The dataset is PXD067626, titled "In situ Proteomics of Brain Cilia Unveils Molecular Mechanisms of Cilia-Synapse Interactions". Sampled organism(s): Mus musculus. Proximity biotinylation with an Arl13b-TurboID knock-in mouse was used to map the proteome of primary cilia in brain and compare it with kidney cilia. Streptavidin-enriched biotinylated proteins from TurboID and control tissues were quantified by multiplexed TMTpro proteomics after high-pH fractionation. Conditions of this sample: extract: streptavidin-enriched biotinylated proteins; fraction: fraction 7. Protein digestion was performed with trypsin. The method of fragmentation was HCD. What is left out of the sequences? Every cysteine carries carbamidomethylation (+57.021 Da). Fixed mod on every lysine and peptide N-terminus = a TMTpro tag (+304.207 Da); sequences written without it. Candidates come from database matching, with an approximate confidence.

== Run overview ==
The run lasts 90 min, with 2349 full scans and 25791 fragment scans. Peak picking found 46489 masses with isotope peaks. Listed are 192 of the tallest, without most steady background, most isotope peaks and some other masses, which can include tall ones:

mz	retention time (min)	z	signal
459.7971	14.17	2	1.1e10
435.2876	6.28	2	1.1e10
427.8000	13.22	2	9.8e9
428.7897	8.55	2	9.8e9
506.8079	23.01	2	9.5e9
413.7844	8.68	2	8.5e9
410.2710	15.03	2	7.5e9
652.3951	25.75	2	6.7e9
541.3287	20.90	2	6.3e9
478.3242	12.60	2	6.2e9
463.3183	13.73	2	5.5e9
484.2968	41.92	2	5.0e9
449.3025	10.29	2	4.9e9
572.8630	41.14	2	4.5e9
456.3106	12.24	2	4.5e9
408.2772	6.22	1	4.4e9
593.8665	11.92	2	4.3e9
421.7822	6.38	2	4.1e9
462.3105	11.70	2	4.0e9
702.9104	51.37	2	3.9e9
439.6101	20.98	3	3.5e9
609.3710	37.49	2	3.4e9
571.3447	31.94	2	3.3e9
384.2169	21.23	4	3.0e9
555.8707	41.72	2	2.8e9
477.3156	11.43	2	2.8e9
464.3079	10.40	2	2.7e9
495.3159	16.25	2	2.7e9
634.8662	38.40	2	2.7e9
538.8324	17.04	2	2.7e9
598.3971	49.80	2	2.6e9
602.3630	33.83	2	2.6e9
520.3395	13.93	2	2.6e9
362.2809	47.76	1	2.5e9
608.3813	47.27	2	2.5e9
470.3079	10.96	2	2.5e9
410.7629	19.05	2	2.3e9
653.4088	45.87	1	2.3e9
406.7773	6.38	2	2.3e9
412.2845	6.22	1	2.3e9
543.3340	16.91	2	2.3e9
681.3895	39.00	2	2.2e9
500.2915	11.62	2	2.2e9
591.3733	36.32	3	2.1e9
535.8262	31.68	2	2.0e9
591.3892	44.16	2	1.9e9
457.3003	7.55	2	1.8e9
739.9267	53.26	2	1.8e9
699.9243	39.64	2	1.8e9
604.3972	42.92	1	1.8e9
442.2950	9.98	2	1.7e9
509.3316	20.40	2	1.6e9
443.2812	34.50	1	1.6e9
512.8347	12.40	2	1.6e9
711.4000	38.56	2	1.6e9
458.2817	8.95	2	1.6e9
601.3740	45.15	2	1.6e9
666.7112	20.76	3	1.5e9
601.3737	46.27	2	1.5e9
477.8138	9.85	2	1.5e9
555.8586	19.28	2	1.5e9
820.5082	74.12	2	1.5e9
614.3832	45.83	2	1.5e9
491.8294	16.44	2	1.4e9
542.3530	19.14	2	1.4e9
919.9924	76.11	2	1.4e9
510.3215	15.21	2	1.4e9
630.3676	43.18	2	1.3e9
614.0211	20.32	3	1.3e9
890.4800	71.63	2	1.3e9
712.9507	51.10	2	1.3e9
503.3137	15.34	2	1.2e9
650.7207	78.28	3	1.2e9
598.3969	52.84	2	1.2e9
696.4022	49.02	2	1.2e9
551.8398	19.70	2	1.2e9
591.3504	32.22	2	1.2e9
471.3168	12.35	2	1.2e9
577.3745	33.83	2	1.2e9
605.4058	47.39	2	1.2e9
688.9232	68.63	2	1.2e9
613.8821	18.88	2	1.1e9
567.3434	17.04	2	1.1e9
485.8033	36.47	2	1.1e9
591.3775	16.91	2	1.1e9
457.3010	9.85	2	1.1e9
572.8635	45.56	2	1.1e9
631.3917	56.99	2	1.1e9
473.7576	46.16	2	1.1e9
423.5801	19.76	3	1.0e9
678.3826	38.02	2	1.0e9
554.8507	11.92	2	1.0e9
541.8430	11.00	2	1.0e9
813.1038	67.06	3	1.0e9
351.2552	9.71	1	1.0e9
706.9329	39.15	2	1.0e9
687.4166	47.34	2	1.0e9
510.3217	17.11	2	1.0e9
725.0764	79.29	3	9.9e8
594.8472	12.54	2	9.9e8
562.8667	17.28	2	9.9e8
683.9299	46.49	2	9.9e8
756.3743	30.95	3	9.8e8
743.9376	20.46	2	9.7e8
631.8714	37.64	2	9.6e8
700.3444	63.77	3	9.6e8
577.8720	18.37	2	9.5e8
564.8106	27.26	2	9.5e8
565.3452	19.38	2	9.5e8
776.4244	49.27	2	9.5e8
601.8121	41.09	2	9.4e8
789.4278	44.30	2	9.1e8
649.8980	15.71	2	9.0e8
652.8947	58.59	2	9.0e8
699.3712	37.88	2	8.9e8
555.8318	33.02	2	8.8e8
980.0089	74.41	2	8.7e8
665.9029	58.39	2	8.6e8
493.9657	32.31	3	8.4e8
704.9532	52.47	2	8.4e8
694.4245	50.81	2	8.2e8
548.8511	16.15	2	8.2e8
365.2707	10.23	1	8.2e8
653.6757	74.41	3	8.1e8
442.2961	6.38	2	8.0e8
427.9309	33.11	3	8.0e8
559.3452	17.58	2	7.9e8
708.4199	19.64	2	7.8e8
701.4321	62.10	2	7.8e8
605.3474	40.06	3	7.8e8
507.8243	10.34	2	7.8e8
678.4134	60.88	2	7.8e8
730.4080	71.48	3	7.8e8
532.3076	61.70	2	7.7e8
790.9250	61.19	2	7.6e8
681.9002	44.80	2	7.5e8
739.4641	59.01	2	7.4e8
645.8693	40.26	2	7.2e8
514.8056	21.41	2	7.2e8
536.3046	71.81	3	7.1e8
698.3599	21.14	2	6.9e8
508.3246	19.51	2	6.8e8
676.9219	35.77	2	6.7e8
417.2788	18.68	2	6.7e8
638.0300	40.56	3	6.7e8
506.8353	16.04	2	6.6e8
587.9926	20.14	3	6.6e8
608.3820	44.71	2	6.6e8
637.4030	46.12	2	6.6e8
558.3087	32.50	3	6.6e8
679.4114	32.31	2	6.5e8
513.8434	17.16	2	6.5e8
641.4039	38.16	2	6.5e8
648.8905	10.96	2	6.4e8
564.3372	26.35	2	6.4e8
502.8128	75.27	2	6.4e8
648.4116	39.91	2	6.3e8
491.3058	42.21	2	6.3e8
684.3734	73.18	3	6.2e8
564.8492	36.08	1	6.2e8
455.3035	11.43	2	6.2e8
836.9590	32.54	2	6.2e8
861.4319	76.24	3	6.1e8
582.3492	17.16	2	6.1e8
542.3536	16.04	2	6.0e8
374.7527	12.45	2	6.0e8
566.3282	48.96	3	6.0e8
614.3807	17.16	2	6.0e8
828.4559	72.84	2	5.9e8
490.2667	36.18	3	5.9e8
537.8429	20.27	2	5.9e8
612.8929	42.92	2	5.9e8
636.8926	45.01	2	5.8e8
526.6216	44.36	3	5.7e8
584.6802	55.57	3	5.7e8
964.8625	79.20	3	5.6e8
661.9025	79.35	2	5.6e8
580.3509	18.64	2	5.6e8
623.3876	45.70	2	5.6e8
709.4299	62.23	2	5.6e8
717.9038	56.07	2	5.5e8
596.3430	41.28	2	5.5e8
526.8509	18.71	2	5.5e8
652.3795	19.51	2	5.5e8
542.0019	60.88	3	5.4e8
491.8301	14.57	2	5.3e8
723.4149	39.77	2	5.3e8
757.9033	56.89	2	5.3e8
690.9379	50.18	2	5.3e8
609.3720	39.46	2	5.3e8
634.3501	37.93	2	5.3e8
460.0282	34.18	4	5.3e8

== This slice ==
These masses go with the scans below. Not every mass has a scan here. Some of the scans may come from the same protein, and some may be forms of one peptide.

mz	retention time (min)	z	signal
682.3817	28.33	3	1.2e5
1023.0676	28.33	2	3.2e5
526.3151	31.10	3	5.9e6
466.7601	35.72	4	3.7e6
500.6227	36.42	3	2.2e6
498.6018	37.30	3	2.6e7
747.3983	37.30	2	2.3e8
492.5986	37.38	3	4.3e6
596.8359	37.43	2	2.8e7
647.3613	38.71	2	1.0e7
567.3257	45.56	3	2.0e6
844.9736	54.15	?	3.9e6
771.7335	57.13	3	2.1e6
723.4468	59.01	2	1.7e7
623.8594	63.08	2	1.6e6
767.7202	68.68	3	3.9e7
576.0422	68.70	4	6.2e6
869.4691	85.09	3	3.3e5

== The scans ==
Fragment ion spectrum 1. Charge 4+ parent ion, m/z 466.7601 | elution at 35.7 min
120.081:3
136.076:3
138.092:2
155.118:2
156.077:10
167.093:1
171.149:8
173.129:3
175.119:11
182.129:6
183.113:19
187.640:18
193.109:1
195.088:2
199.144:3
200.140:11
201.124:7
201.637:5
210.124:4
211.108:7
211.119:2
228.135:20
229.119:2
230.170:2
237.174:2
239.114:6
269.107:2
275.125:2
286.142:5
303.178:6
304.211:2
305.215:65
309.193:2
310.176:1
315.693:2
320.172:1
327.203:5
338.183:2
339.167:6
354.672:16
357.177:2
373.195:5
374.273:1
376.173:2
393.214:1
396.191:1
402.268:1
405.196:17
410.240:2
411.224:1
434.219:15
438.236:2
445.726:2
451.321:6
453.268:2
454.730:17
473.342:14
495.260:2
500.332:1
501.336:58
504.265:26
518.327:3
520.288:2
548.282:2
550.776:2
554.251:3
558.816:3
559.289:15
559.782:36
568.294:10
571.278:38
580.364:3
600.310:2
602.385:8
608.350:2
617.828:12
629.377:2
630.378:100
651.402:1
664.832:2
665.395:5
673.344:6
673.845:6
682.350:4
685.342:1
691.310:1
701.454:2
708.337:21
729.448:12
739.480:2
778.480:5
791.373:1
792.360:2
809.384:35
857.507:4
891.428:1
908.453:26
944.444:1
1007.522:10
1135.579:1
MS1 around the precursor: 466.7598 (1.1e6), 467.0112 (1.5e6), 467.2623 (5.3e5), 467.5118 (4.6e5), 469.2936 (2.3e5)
Peak assignments: 175.12 y1 +R, 303.18 y2 +Q, 434.22 y3 +M, 571.28 y4 +H, 286.14 y4++, 708.34 y5 +H, 354.67 y5++, 809.38 y6 +T, 405.20 y6++, 908.45 y7 +V, 454.73 y7++, 1007.52 y8 +V, 504.27 y8++, 1135.58 y9 +Q, 568.29 y9++, 617.83 y10++ +V, 682.35 y11++ +E, 402.27 b1 +P, 501.34 b2 +V, 630.38 b3 +E, 729.45 b4 +V, 857.51 b5 +Q, 554.25 y4-NH3, 691.31 y5-NH3, 791.37 y6-H2O, 792.36 y6-NH3, 396.19 y6-H2O++, 891.43 y7-NH3, 445.73 y7-H2O++, 495.26 y8-H2O++, 559.29 y9-H2O++, 559.78 y9-NH3++, 673.34 y11-H2O++, 374.27 a1, 473.34 a2, 602.39 a3, 701.45 a4, 171.15 int. VV-CO, 173.13 int. VT-CO, 183.11 int. VT-H2O, 199.14 int. VV, 200.14 int. VQ-CO, 201.12 int. VT, 211.11 int. VE-H2O, 211.12 int. TH-CO, 228.14 int. VQ, 229.12 int. VE, 239.11 int. TH, 269.11 int. HM, 275.13 int. HH, 320.17 int. VTH-H2O, 327.20 int. VQV, 338.18 int. VTH, 339.17 int. EVQ-H2O, 357.18 int. EVQ, 376.17 int. THH, 305.22 cleaved tag, 673.85 y11-H2O++ iso1
Best candidate: PVEVQVVTHHMQR (99%)
From: Actin-related protein 3B (Actr3b, Q641P0)

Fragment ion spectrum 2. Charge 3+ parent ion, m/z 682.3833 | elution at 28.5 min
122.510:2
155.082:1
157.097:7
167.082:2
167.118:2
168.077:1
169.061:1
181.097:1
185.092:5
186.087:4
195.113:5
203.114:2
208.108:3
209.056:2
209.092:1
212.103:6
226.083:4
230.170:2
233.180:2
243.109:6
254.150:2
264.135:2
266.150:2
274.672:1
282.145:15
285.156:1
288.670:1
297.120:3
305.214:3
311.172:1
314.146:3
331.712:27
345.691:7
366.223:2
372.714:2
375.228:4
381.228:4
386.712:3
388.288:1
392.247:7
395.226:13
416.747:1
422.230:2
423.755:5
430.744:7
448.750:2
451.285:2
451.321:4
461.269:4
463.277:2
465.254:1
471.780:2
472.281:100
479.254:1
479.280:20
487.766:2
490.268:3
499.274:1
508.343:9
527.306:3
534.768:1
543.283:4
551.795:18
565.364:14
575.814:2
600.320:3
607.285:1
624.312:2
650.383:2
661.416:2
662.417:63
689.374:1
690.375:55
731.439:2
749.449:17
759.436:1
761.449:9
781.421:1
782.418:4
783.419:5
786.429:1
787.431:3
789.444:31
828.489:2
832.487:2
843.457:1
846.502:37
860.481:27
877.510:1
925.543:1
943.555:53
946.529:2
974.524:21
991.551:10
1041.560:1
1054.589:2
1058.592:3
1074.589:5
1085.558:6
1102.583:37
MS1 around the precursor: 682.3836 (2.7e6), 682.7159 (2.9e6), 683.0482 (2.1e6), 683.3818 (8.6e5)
Peak assignments: 451.32 y1 +K, 508.34 y2 +G, 565.36 y3 +G, 662.42 y4 +P, 331.71 y4++, 749.45 y5 +S, 375.23 y5++, 846.50 y6 +P, 423.76 y6++, 943.56 y7 +P, 472.28 y7++, 392.25 b1 +S, 479.28 b2 +S, 690.38 b4 +PN, 789.44 b5 +V, 860.48 b6 +A, 974.52 b7 +N, 1102.58 b8 +Q, 274.67 y3-NH3++, 731.44 y5-H2O, 366.22 y5-H2O++, 828.49 y6-H2O, 925.54 y7-H2O, 463.28 y7-H2O++, 1054.59 y8-NH3, 527.31 y8-H2O++, 461.27 b2-H2O, 843.46 b6-NH3, 1085.56 b8-NH3, 451.29 a2, 761.45 a5, 832.49 a6, 946.53 a7, 1074.59 a8, 155.08 int. PG, 157.10 int. SP-CO, 167.08 int. SP-H2O, 167.12 int. PP-CO, 185.09 int. SP, 186.09 int. AN, 195.11 int. PP, 212.10 int. PN, 243.11 int. NQ, 264.14 int. PPS-H2O, 282.15 int. PPS, 285.16 int. NVA, 311.17 int. PNV, 314.15 int. ANQ, 624.31 int. PNVANQ, 305.21 cleaved tag
Best candidate: SSPNVANQPPSPGGK (99%)
From: Afadin (Afdn, Q9QZQ1)

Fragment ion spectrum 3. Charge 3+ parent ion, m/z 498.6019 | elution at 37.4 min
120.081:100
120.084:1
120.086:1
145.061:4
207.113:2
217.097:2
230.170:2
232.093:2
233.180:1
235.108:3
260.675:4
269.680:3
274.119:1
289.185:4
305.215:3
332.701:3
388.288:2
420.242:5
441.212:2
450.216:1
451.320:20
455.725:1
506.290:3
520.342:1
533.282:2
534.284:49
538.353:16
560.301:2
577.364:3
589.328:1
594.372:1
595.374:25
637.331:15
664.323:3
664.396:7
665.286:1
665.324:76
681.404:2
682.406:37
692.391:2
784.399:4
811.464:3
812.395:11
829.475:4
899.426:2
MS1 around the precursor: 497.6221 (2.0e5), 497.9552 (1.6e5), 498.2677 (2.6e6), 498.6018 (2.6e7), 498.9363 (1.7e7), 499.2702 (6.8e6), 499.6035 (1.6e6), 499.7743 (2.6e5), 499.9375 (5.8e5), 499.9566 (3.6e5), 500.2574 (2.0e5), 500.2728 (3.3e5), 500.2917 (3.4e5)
Peak assignments: 451.32 y1 +K, 538.35 y2 +S, 269.68 y2++, 595.37 y3 +G, 682.41 y4 +S, 829.48 y5 +F, 420.24 b1 +D, 534.28 b2 +N, 665.32 b3 +M, 812.40 b4 +F, 899.43 b5 +S, 520.34 y2-H2O, 260.68 y2-H2O++, 577.36 y3-H2O, 289.19 y3-H2O++, 664.40 y4-H2O, 332.70 y4-H2O++, 811.46 y5-H2O, 506.29 a2, 637.33 a3, 784.40 a4, 145.06 int. SG, 207.11 int. FS-CO, 217.10 int. FS-H2O, 232.09 int. SGS, 235.11 int. FS, 120.08 imm. F, 305.22 cleaved tag
Best candidate: DNMFSGSK (99%)
From: Glucose-6-phosphate isomerase (Gpi, P06745)

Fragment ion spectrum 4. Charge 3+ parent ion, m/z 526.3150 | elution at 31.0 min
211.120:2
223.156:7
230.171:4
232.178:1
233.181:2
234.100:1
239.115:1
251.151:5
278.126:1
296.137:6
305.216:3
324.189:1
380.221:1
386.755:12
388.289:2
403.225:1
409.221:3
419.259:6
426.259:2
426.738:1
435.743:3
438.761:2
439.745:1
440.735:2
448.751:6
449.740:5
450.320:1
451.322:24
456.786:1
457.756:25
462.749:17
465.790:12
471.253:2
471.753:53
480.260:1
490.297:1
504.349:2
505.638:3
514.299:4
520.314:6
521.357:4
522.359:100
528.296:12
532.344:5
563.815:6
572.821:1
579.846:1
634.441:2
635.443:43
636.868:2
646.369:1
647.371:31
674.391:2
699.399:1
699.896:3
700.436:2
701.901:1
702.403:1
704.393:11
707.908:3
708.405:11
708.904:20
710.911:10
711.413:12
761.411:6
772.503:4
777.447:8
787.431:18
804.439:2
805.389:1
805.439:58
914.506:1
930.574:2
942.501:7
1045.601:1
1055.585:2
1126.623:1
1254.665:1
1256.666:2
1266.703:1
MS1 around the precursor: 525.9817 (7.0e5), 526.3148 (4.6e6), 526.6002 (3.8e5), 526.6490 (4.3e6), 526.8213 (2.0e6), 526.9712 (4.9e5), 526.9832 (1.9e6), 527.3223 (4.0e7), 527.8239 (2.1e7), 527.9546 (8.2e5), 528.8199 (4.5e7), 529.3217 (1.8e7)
Peak assignments: 451.32 y1 +K, 522.36 y2 +A, 635.44 y3 +I, 772.50 y4 +H, 386.76 y4++, 930.57 y6 +GT, 465.79 y6++, 1045.60 y7 +D, 579.85 y8++ +I, 419.26 b1 +N, 532.34 b2 +I, 647.37 b3 +D, 704.39 b4 +G, 805.44 b5 +T, 942.50 b6 +H, 471.75 b6++, 1055.59 b7 +I, 528.30 b7++, 1126.62 b8 +A, 563.82 b8++, 456.79 y6-H2O++, 514.30 y7-H2O++, 787.43 b5-H2O, 462.75 b6-H2O++, 504.35 a2, 777.45 a5, 914.51 a6, 520.31 precursor-H2O+++, 211.12 int. TH-CO, 223.16 int. HI-CO, 239.12 int. TH, 251.15 int. HI, 278.13 int. GTH-H2O, 296.14 int. GTH, 409.22 int. GTHI, 305.22 cleaved tag
Best candidate: NIDGTHIAK (99%)
From: Glucose-6-phosphate isomerase (Gpi, P06745)

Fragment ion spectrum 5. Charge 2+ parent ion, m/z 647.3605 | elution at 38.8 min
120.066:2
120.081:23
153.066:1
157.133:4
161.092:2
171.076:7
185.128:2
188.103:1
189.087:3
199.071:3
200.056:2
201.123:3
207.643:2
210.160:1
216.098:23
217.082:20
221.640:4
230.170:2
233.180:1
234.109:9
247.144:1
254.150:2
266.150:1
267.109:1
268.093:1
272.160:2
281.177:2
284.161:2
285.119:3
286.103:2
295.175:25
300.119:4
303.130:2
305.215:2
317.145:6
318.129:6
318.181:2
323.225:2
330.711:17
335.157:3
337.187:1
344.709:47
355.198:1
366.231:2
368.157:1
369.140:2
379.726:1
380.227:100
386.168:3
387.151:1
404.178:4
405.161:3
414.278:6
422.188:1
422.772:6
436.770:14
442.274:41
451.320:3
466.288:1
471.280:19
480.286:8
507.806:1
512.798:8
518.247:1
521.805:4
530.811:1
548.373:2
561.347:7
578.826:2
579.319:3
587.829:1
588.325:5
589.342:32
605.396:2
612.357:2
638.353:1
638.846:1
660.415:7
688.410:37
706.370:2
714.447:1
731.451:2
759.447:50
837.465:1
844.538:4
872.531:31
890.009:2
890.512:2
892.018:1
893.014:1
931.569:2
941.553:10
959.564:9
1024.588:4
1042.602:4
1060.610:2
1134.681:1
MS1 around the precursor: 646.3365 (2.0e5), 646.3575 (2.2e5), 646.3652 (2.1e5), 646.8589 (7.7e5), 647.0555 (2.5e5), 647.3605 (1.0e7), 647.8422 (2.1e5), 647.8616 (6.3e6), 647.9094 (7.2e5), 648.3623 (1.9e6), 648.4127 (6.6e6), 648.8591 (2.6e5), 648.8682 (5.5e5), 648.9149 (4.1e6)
Peak assignments: 120.07 y1 +T, 234.11 y2 +N, 335.16 y3 +T, 422.19 y4 +S, 442.27 b1 +H, 589.34 b2 +F, 688.41 b3 +V, 759.45 b4 +A, 380.23 b4++, 872.53 b5 +L, 436.77 b5++, 959.56 b6 +S, 480.29 b6++, 1060.61 b7 +T, 530.81 b7++, 587.83 b8++ +N, 216.10 y2-H2O, 217.08 y2-NH3, 317.15 y3-H2O, 318.13 y3-NH3, 404.18 y4-H2O, 405.16 y4-NH3, 518.25 y5-NH3, 941.55 b6-H2O, 471.28 b6-H2O++, 1042.60 b7-H2O, 521.81 b7-H2O++, 578.83 b8-H2O++, 579.32 b8-NH3++, 414.28 a1, 561.35 a2, 660.42 a3, 731.45 a4, 844.54 a5, 931.57 a6, 638.35 precursor-H2O++, 638.85 precursor-NH3++, 157.13 int. AL-CO, 161.09 int. ST-CO, 171.08 int. ST-H2O, 185.13 int. AL, 189.09 int. ST, 201.12 int. LS, 247.14 int. FV, 254.15 int. ALS-H2O, 272.16 int. ALS, 285.12 int. STN-H2O, 303.13 int. STN, 318.18 int. FVA, 120.08 imm. F, 305.22 cleaved tag
Best candidate: HFVALSTNT (99%)
From: Glucose-6-phosphate isomerase (Gpi, P06745)

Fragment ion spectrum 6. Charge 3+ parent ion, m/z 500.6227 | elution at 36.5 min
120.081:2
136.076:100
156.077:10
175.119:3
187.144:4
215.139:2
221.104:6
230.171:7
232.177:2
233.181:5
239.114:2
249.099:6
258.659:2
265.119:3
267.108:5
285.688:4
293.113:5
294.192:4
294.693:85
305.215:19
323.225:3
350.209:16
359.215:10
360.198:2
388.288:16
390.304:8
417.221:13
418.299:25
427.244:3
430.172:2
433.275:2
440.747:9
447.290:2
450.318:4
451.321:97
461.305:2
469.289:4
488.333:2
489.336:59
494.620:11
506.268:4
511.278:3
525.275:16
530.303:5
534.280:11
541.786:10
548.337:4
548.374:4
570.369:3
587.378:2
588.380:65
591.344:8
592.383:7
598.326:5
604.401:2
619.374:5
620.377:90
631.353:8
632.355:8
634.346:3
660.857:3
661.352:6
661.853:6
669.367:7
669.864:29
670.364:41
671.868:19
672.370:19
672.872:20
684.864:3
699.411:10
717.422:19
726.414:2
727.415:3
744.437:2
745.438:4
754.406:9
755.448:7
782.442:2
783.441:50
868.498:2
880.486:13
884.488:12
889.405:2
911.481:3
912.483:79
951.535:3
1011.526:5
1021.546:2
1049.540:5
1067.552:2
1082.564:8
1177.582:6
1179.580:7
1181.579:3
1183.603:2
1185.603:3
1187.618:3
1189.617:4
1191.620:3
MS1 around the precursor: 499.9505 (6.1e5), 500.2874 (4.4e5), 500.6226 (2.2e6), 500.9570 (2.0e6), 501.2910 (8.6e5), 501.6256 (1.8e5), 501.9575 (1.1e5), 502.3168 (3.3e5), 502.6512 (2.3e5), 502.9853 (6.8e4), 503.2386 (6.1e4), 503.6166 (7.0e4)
Peak assignments: 451.32 y1 +K, 588.38 y2 +H, 294.69 y2++, 717.42 y3 +E, 359.22 y3++, 880.49 y4 +Y, 440.75 y4++, 1011.53 y5 +M, 506.27 y5++, 1082.56 y6 +A, 541.79 y6++, 418.30 b1 +I, 489.34 b2 +A, 620.38 b3 +M, 783.44 b4 +Y, 912.48 b5 +E, 1049.54 b6 +H, 525.28 b6++, 570.37 y2-H2O, 699.41 y3-H2O, 350.21 y3-H2O++, 390.30 a1, 592.38 a3, 755.45 a4, 884.49 a5, 1021.55 a6, 494.62 precursor-H2O+++, 239.11 int. EH-CO, 249.10 int. EH-H2O, 265.12 int. YE-CO, 267.11 int. EH, 293.11 int. YE, 430.17 int. YEH, 136.08 imm. Y, 305.22 cleaved tag
Best candidate: IAMYEHK (99%)
From: Glucose-6-phosphate isomerase (Gpi, P06745)

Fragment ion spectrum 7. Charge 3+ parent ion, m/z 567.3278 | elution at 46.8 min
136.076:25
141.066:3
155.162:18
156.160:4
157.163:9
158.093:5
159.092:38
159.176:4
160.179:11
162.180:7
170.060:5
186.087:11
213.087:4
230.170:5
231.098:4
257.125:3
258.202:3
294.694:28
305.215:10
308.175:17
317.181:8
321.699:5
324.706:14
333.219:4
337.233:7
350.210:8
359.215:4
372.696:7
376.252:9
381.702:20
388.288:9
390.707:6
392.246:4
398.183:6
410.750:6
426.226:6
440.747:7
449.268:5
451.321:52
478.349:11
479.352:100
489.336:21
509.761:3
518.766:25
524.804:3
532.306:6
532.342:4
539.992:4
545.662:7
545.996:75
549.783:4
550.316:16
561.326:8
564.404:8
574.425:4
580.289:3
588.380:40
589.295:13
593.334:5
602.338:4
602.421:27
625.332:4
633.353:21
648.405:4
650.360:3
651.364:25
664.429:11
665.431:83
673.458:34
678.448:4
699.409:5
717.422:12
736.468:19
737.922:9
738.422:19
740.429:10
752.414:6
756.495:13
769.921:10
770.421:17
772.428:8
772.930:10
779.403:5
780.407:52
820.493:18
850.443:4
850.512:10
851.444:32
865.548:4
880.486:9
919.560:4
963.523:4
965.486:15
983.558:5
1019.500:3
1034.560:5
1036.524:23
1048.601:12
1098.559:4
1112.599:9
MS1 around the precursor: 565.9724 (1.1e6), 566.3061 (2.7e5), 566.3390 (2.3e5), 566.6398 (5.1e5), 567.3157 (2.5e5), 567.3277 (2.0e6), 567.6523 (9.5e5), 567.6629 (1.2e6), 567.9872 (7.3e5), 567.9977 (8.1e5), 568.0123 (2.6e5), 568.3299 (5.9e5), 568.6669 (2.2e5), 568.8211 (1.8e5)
Relative to scan 6, the neutral mass is about 200.12 Da heavier. Shared peaks include that scan's y1, y2, y2++, y3, y3++, y4 and y4++. Moved by the same mass, divided by the ion's charge: scan 6's b3 to 820.49 (b5 here), b4 to 983.56 (b6 here), b5 to 1112.60 (b7 here), b6++ to 625.33 (b8++ here).
Peak assignments: 451.32 y1 +K, 588.38 y2 +H, 294.69 y2++, 717.42 y3 +E, 359.22 y3++, 880.49 y4 +Y, 440.75 y4++, 1098.56 y6 +AM[Oxidation], 549.78 y6++, 376.25 b1 +A, 489.34 b2 +L, 602.42 b3 +I, 673.46 b4 +A, 820.49 b5 +M[Oxidation], 983.56 b6 +Y, 1112.60 b7 +E, 625.33 b8++ +H, 699.41 y3-H2O, 350.21 y3-H2O++, 963.52 y5-CH4SO, 1034.56 y6-CH4SO, 756.50 b5-CH4SO, 919.56 b6-CH4SO, 1048.60 b7-CH4SO, 574.43 a3, 546.00 precursor-CH4SO+++, 561.33 precursor-H2O+++, 136.08 imm. Y, 305.22 cleaved tag
Best candidate: ALIAM[Oxidation]YEHK (99%)
From: Glucose-6-phosphate isomerase (Gpi, P06745)

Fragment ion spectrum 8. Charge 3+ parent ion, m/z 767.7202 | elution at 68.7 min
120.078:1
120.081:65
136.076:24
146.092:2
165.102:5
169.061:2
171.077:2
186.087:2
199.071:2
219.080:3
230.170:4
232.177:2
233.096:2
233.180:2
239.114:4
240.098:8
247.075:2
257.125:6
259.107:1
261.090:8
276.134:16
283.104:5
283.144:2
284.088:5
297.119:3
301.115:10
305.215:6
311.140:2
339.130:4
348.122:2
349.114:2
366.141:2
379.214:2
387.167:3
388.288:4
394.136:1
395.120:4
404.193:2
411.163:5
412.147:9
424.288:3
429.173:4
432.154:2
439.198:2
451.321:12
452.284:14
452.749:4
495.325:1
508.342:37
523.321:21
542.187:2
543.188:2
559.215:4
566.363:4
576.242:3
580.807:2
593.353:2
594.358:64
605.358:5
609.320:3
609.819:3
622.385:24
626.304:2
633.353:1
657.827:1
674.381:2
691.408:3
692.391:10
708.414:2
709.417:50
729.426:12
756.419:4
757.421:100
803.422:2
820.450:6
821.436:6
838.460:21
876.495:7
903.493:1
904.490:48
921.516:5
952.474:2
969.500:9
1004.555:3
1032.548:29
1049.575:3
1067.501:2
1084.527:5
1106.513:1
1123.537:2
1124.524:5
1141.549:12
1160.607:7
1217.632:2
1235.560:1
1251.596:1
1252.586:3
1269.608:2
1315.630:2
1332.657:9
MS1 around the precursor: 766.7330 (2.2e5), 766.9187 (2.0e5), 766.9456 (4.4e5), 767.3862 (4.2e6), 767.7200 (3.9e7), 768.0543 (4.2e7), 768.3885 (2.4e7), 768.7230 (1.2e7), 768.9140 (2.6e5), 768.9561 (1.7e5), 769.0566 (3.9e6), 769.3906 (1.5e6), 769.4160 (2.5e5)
Peak assignments: 451.32 y1 +K, 508.34 y2 +G, 622.39 y3 +N, 709.42 y4 +S, 838.46 y5 +E, 969.50 y6 +M, 1084.53 y7 +D, 1141.55 y8 +G, 1269.61 y9 +Q, 452.28 b1 +F, 523.32 b2 +A, 594.36 b3 +A, 757.42 b4 +Y, 904.49 b5 +F, 1032.55 b6 +Q, 1160.61 b7 +Q, 1217.63 b8 +G, 1332.66 b9 +D, 605.36 y3-NH3, 691.41 y4-H2O, 692.39 y4-NH3, 820.45 y5-H2O, 821.44 y5-NH3, 952.47 y6-NH3, 1067.50 y7-NH3, 1123.54 y8-H2O, 1124.52 y8-NH3, 1251.60 y9-H2O, 1252.59 y9-NH3, 626.30 y9-H2O++, 1315.63 b9-NH3, 424.29 a1, 495.33 a2, 566.36 a3, 729.43 a4, 876.50 a5, 1004.56 a6, 186.09 int. QG, 219.08 int. DM-CO, 233.10 int. ME-CO, 247.08 int. DM, 257.13 int. QQ, 261.09 int. ME, 276.13 int. FQ, 283.14 int. YF-CO, 301.12 int. QGD, 311.14 int. YF, 348.12 int. MES, 404.19 int. FQQ, 429.17 int. QQGD, 432.15 int. QGDM, 439.20 int. YFQ, 120.08 imm. F, 136.08 imm. Y, 305.22 cleaved tag
Best candidate: FAAYFQQGDMESNGK (99%)
From: Glucose-6-phosphate isomerase (Gpi, P06745)

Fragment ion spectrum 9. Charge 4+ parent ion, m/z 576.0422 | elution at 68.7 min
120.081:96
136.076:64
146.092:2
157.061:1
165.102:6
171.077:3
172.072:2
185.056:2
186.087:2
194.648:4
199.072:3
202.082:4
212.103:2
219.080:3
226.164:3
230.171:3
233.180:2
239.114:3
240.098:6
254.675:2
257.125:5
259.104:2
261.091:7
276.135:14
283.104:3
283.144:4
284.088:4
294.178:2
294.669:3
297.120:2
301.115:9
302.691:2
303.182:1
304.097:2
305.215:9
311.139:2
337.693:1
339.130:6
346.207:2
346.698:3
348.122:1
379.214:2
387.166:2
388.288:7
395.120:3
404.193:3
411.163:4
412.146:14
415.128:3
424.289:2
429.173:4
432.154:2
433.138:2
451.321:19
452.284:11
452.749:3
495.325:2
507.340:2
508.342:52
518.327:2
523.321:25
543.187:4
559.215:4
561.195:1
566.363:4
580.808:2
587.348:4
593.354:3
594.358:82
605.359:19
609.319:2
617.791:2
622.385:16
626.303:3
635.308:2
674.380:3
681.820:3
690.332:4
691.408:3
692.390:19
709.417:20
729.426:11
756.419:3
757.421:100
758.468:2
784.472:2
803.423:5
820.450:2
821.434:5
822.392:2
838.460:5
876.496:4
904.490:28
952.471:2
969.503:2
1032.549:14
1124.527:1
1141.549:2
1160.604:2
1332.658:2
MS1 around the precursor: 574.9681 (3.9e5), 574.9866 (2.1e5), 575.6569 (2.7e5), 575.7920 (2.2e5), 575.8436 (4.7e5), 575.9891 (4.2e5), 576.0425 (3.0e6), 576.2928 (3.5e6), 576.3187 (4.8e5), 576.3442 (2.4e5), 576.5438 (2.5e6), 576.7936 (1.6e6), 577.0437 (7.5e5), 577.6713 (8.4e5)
The same neutral mass as scan 8, in a different charge state and at about the same time. Shared peaks include scan 8's b9, y1, y2, y3, y4, y5, y6 and y8.
Peak assignments: 451.32 y1 +K, 226.16 y1++, 508.34 y2 +G, 254.68 y2++, 622.39 y3 +N, 709.42 y4 +S, 838.46 y5 +E, 969.50 y6 +M, 1141.55 y8 +GD, 635.31 y9++ +Q, 452.28 b1 +F, 523.32 b2 +A, 594.36 b3 +A, 757.42 b4 +Y, 904.49 b5 +F, 1032.55 b6 +Q, 1160.60 b7 +Q, 1332.66 b9 +GD, 605.36 y3-NH3, 303.18 y3-NH3++, 691.41 y4-H2O, 692.39 y4-NH3, 346.21 y4-H2O++, 346.70 y4-NH3++, 820.45 y5-H2O, 821.43 y5-NH3, 952.47 y6-NH3, 1124.53 y8-NH3, 626.30 y9-H2O++, 690.33 y10-H2O++, 424.29 a1, 495.33 a2, 566.36 a3, 729.43 a4, 876.50 a5, 172.07 int. NG, 186.09 int. QG, 202.08 int. SN, 257.13 int. QQ, 259.10 int. SNG, 261.09 int. ME, 276.14 int. FQ, 283.14 int. YF-CO, 301.12 int. QGD, 304.10 int. GDM, 311.14 int. YF, 348.12 int. MES, 404.19 int. FQQ, 429.17 int. QQGD, 432.15 int. QGDM, 433.14 int. GDME, 120.08 imm. F, 136.08 imm. Y, 305.22 cleaved tag
Best candidate: FAAYFQQGDMESNGK (99%)
From: Glucose-6-phosphate isomerase (Gpi, P06745)

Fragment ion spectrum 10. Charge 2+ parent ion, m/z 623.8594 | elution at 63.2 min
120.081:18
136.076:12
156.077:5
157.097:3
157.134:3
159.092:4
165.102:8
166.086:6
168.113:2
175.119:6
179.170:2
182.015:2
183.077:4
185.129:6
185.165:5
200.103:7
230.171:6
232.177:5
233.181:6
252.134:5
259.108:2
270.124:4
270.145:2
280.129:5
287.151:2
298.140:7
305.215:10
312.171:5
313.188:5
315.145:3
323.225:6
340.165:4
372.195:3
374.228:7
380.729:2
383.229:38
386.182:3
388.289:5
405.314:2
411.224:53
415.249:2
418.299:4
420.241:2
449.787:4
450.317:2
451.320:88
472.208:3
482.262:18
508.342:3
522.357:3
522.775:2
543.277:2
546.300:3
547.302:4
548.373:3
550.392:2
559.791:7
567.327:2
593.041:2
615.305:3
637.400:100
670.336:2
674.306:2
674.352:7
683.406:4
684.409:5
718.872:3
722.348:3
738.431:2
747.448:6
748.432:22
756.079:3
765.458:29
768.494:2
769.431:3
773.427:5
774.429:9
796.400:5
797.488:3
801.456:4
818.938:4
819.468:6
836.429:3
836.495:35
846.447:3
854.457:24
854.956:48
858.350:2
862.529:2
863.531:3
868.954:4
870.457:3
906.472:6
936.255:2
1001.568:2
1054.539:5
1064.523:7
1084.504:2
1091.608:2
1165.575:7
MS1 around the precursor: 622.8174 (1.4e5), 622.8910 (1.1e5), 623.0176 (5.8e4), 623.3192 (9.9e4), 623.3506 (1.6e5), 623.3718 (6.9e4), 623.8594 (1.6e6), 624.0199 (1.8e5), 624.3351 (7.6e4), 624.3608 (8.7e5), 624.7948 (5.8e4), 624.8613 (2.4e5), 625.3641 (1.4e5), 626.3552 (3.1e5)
Peak assignments: no ion series assigned
Best candidate: not identified

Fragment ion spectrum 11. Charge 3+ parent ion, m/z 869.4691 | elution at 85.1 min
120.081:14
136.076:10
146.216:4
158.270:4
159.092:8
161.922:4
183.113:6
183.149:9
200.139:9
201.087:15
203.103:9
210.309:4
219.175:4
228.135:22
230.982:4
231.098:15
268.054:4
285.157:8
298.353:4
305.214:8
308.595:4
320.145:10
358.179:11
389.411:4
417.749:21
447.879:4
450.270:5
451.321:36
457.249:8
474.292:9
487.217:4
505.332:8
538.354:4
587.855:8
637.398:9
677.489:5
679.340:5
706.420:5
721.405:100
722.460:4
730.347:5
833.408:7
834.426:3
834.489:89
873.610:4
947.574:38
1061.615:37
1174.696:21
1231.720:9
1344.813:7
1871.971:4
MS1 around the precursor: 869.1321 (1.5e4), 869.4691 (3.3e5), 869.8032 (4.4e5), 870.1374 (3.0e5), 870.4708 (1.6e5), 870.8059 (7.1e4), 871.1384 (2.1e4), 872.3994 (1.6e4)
Peak assignments: 320.15 y3 +TEA, 833.41 y8, 505.33 b2 +SI, 721.41 b4 +TD, 834.49 b5 +I, 947.57 b6 +I, 1061.62 b7 +N, 1174.70 b8 +I, 1231.72 b9 +G, 1344.81 b10 +I, 201.09 y2-H2O, 200.14 int. IN-CO, 203.10 int. TE-CO, 228.14 int. IN, 231.10 int. TE, 285.16 int. NIG, 358.18 int. PLM[Oxidation], 457.25 int. PLM[Oxidation]V, 305.21 cleaved tag
Best candidate: SITDIINIGIGGSDLGPLM[Oxidation]VTEA (95%)
From: Glucose-6-phosphate isomerase (Gpi, P06745)

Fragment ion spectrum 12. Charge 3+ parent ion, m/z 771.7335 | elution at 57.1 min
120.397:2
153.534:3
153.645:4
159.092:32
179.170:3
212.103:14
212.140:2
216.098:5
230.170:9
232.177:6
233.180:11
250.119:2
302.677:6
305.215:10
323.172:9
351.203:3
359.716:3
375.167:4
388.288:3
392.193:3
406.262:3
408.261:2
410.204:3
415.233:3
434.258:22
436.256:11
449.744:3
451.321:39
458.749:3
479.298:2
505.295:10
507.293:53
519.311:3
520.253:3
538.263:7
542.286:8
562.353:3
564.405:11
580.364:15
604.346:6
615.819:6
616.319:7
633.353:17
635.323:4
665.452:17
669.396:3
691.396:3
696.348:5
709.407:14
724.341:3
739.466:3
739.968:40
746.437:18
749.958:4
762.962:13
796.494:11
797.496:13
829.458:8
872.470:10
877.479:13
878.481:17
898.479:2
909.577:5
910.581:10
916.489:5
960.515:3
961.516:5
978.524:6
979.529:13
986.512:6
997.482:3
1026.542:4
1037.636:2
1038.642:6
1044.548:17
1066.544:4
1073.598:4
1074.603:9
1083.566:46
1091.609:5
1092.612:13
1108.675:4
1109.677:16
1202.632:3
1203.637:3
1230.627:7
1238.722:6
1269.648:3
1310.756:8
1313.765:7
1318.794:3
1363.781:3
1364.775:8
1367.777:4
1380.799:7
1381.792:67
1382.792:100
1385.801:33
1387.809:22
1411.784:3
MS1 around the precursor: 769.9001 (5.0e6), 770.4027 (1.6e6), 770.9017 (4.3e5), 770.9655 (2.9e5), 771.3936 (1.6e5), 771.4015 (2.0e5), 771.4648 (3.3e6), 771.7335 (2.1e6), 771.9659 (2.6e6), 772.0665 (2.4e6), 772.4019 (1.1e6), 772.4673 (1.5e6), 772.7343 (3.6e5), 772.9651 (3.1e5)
Peak assignments: 451.32 y1 +K, 580.36 y2 +E, 709.41 y3 +E, 872.47 y4 +Y, 986.51 y5 +N, 1083.57 y6 +P, 542.29 y6++, 1269.65 y7 +W, 635.32 y7++, 436.26 b1 +M, 507.29 b2 +A, 604.35 b3 +P, 829.46 b5 +PQ, 916.49 b6 +S, 1044.55 b7 +Q, 1230.63 b8 +W, 562.35 y2-H2O, 691.40 y3-H2O, 1066.54 y6-NH3, 898.48 b6-H2O, 1026.54 b7-H2O, 408.26 a1, 479.30 a2, 1202.63 a8, 323.17 int. PPQ, 375.17 int. PNY, 410.20 int. PPQS, 538.26 int. PPQSQ, 724.34 int. PPQSQW, 159.09 imm. W, 305.22 cleaved tag, 1203.64 a8 iso1
Best candidate: MAPPQSQWPNYEEK (99%)
From: Afadin (Afdn, Q9QZQ1)

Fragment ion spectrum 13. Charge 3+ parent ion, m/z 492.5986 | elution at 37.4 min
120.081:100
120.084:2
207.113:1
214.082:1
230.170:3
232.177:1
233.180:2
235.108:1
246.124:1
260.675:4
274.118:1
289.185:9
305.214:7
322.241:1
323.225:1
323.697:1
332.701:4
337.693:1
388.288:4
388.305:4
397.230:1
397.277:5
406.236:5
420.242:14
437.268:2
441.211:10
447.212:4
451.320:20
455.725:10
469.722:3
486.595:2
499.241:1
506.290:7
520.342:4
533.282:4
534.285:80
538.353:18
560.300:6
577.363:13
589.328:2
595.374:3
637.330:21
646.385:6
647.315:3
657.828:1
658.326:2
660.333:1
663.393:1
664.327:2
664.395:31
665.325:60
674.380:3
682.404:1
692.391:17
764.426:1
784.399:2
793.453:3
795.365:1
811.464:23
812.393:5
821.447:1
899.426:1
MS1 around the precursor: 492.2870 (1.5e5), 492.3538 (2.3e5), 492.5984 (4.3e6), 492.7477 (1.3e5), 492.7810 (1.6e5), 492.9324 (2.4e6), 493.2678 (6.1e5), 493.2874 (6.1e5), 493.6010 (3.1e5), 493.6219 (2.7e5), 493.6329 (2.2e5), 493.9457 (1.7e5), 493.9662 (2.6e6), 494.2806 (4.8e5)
Peak assignments: 451.32 y1 +K, 538.35 y2 +S, 595.37 y3 +G, 664.40 y4 +S[Dehydrated], 332.70 y4++, 811.46 y5 +F, 406.24 y5++, 420.24 b1 +D, 534.29 b2 +N, 665.33 b3 +M, 812.39 b4 +F, 520.34 y2-H2O, 260.68 y2-H2O++, 577.36 y3-H2O, 289.19 y3-H2O++, 646.39 y4-H2O, 323.70 y4-H2O++, 793.45 y5-H2O, 397.23 y5-H2O++, 647.32 b3-H2O, 795.37 b4-NH3, 506.29 a2, 637.33 a3, 784.40 a4, 486.60 precursor-H2O+++, 214.08 int. S[Dehydrated]GS, 274.12 int. FS[Dehydrated]G, 120.08 imm. F, 305.21 cleaved tag
Best candidate: DNMFS[Dehydrated]GSK (45%) or DNMFSGS[Dehydrated]K (35%)
The fragments leave the site open.
From: Glucose-6-phosphate isomerase (Gpi, P06745)

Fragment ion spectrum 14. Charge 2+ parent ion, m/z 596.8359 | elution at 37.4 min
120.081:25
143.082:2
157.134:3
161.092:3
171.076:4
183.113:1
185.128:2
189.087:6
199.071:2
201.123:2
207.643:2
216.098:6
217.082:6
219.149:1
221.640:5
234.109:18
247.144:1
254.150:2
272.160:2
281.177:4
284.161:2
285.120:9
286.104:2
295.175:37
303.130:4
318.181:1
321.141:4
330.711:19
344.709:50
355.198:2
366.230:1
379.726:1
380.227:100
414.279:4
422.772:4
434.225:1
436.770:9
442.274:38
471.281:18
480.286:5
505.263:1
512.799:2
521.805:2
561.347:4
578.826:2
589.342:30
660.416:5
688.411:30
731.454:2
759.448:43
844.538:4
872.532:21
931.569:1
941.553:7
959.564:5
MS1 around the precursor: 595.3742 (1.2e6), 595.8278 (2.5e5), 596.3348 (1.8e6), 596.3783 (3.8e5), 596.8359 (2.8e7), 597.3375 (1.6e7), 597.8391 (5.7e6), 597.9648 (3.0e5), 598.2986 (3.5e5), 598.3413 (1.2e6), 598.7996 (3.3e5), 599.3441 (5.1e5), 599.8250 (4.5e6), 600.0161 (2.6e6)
Compared with scan 5, the neutral mass is about 101.05 Da lighter. The peaks in common include that scan's b2, b3, b4, b4++, b5, b5++, b6 and b6++. Moved by the same mass: that scan's y3 to 234.11 (y2 here), y4 to 321.14 (y3 here).
Peak assignments: 234.11 y2 +TN, 321.14 y3 +S, 434.23 y4 +L, 505.26 y5 +A, 442.27 b1 +H, 589.34 b2 +F, 688.41 b3 +V, 759.45 b4 +A, 380.23 b4++, 872.53 b5 +L, 436.77 b5++, 959.56 b6 +S, 480.29 b6++, 216.10 y2-H2O, 217.08 y2-NH3, 303.13 y3-H2O, 941.55 b6-H2O, 471.28 b6-H2O++, 521.81 b7-H2O++, 414.28 a1, 561.35 a2, 660.42 a3, 731.45 a4, 844.54 a5, 931.57 a6, 157.13 int. AL-CO, 161.09 int. ST-CO, 171.08 int. ST-H2O, 183.11 int. LS-H2O, 185.13 int. AL, 189.09 int. ST, 201.12 int. LS, 219.15 int. FV-CO, 247.14 int. FV, 254.15 int. ALS-H2O, 272.16 int. ALS, 318.18 int. FVA, 120.08 imm. F
Best candidate: HFVALSTN (99%)
From: Glucose-6-phosphate isomerase (Gpi, P06745)

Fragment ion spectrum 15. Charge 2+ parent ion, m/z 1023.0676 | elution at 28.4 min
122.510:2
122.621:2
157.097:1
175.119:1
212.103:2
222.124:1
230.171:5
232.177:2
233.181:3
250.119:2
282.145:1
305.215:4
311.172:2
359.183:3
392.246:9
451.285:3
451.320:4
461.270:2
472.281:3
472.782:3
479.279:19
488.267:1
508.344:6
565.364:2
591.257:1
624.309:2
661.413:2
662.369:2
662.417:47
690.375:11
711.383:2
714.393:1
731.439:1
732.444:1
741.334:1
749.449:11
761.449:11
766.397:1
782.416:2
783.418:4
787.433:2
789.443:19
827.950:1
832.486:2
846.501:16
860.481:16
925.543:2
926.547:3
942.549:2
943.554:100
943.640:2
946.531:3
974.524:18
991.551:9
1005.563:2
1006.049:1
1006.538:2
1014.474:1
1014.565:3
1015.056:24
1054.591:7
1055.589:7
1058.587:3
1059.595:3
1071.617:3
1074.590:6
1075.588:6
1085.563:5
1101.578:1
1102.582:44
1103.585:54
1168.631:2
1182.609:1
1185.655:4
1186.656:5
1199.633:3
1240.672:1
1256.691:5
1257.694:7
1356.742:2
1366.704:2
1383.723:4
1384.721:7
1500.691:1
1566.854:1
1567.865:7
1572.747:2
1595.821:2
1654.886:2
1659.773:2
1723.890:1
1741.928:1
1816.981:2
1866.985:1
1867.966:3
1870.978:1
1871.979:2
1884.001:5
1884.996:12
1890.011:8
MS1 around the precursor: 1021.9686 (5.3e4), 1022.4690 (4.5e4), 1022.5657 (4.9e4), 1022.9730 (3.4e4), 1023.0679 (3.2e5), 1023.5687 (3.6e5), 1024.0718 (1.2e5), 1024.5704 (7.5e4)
The same neutral mass as scan 2, at another charge and at about the same time. Shared peaks include scan 2's y1, y2, y3, y4, y5, y6, y7 and y7++.
Peak assignments: 451.32 y1 +K, 508.34 y2 +G, 565.36 y3 +G, 662.42 y4 +P, 749.45 y5 +S, 846.50 y6 +P, 943.55 y7 +P, 472.28 y7++, 1071.62 y8 +Q, 1185.66 y9 +N, 1256.69 y10 +A, 1566.85 y13 +PNV, 392.25 b1 +S, 479.28 b2 +S, 690.38 b4 +PN, 789.44 b5 +V, 860.48 b6 +A, 974.52 b7 +N, 1102.58 b8 +Q, 1199.63 b9 +P, 1383.72 b11 +PS, 731.44 y5-H2O, 925.54 y7-H2O, 1054.59 y8-NH3, 1168.63 y9-NH3, 461.27 b2-H2O, 1085.56 b8-NH3, 1182.61 b9-NH3, 1366.70 b11-NH3, 451.29 a2, 761.45 a5, 832.49 a6, 946.53 a7, 1074.59 a8, 212.10 int. PN, 282.15 int. PPS, 311.17 int. PNV, 624.31 int. PNVANQ, 305.22 cleaved tag, 472.78 y7++ iso1, 1055.59 y8-NH3 iso1, 1075.59 a8 iso1, 1103.59 b8 iso1, 1186.66 y9 iso1, 1257.69 y10 iso1
Best candidate: SSPNVANQPPSPGGK (99%)
From: Afadin (Afdn, Q9QZQ1)

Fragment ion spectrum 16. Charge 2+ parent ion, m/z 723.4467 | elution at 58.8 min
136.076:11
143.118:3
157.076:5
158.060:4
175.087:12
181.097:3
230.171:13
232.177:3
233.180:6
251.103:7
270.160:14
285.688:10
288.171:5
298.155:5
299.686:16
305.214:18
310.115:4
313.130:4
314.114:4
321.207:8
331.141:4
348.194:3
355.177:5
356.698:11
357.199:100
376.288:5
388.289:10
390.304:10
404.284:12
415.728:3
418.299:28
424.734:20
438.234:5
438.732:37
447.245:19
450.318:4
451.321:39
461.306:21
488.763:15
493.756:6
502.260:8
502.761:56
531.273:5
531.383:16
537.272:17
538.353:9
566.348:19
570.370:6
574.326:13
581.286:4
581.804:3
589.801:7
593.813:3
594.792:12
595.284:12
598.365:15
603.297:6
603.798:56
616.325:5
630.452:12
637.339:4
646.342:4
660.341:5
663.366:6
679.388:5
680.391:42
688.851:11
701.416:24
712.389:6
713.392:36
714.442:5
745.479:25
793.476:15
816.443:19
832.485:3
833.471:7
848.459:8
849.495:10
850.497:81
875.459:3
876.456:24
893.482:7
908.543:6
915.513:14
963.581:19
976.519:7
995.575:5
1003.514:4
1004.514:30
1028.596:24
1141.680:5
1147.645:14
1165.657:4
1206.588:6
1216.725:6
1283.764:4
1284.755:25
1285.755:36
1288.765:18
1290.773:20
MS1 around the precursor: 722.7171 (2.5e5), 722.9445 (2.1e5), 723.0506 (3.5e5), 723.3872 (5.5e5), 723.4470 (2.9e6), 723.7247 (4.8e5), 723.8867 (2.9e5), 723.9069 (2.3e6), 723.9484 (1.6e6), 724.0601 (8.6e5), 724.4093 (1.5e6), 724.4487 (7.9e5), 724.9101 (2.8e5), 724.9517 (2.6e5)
Peak assignments: 451.32 y1 +K, 538.35 y2 +S, 701.42 y3 +Y, 816.44 y4 +D, 915.51 y5 +V, 1028.60 y6 +L, 418.30 b1 +I, 531.38 b2 +L, 630.45 b3 +V, 745.48 b4 +D, 908.54 b5 +Y, 995.58 b6 +S, 390.30 a1, 714.44 precursor-H2O++, 136.08 imm. Y, 305.21 cleaved tag
Best candidate: ILVDYSK (99%)
From: Glucose-6-phosphate isomerase (Gpi, P06745)

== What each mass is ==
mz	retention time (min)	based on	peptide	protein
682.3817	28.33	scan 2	SSPNVANQPPSPGGK	Afdn
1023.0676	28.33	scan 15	SSPNVANQPPSPGGK	Afdn
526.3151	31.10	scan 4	NIDGTHIAK	Gpi
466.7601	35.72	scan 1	PVEVQVVTHHMQR	Actr3b
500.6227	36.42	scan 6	IAMYEHK	Gpi
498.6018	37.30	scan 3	DNMFSGSK	Gpi
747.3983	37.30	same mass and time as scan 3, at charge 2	DNMFSGSK	Gpi
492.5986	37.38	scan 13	DNMFS[Dehydrated]GSK (site uncertain)	Gpi
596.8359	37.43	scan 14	HFVALSTN	Gpi
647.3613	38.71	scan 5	HFVALSTNT	Gpi
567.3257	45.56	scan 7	ALIAM[Oxidation]YEHK	Gpi
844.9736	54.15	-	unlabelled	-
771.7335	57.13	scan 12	MAPPQSQWPNYEEK	Afdn
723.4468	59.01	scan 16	ILVDYSK	Gpi
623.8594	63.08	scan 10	unlabelled	-
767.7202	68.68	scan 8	FAAYFQQGDMESNGK	Gpi
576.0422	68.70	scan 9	FAAYFQQGDMESNGK	Gpi
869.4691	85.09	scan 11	SITDIINIGIGGSDLGPLM[Oxidation]VTEA	Gpi

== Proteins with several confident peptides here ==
- Scans 2, 12 and 15: 2 peptides of Afadin (Afdn, Q9QZQ1). These scans cover residues 1172-1186 and 1242-1255 of its 1820 residues.
- Scans 3, 4, 5, 6, 7, 8, 9, 11, 13, 14 and 16: 9 peptides of Glucose-6-phosphate isomerase (Gpi, P06745). These scans cover residues 51-57, 82-89, 148-170, 186-194, 242-250, 348-362 and 489-497 of its 558 residues.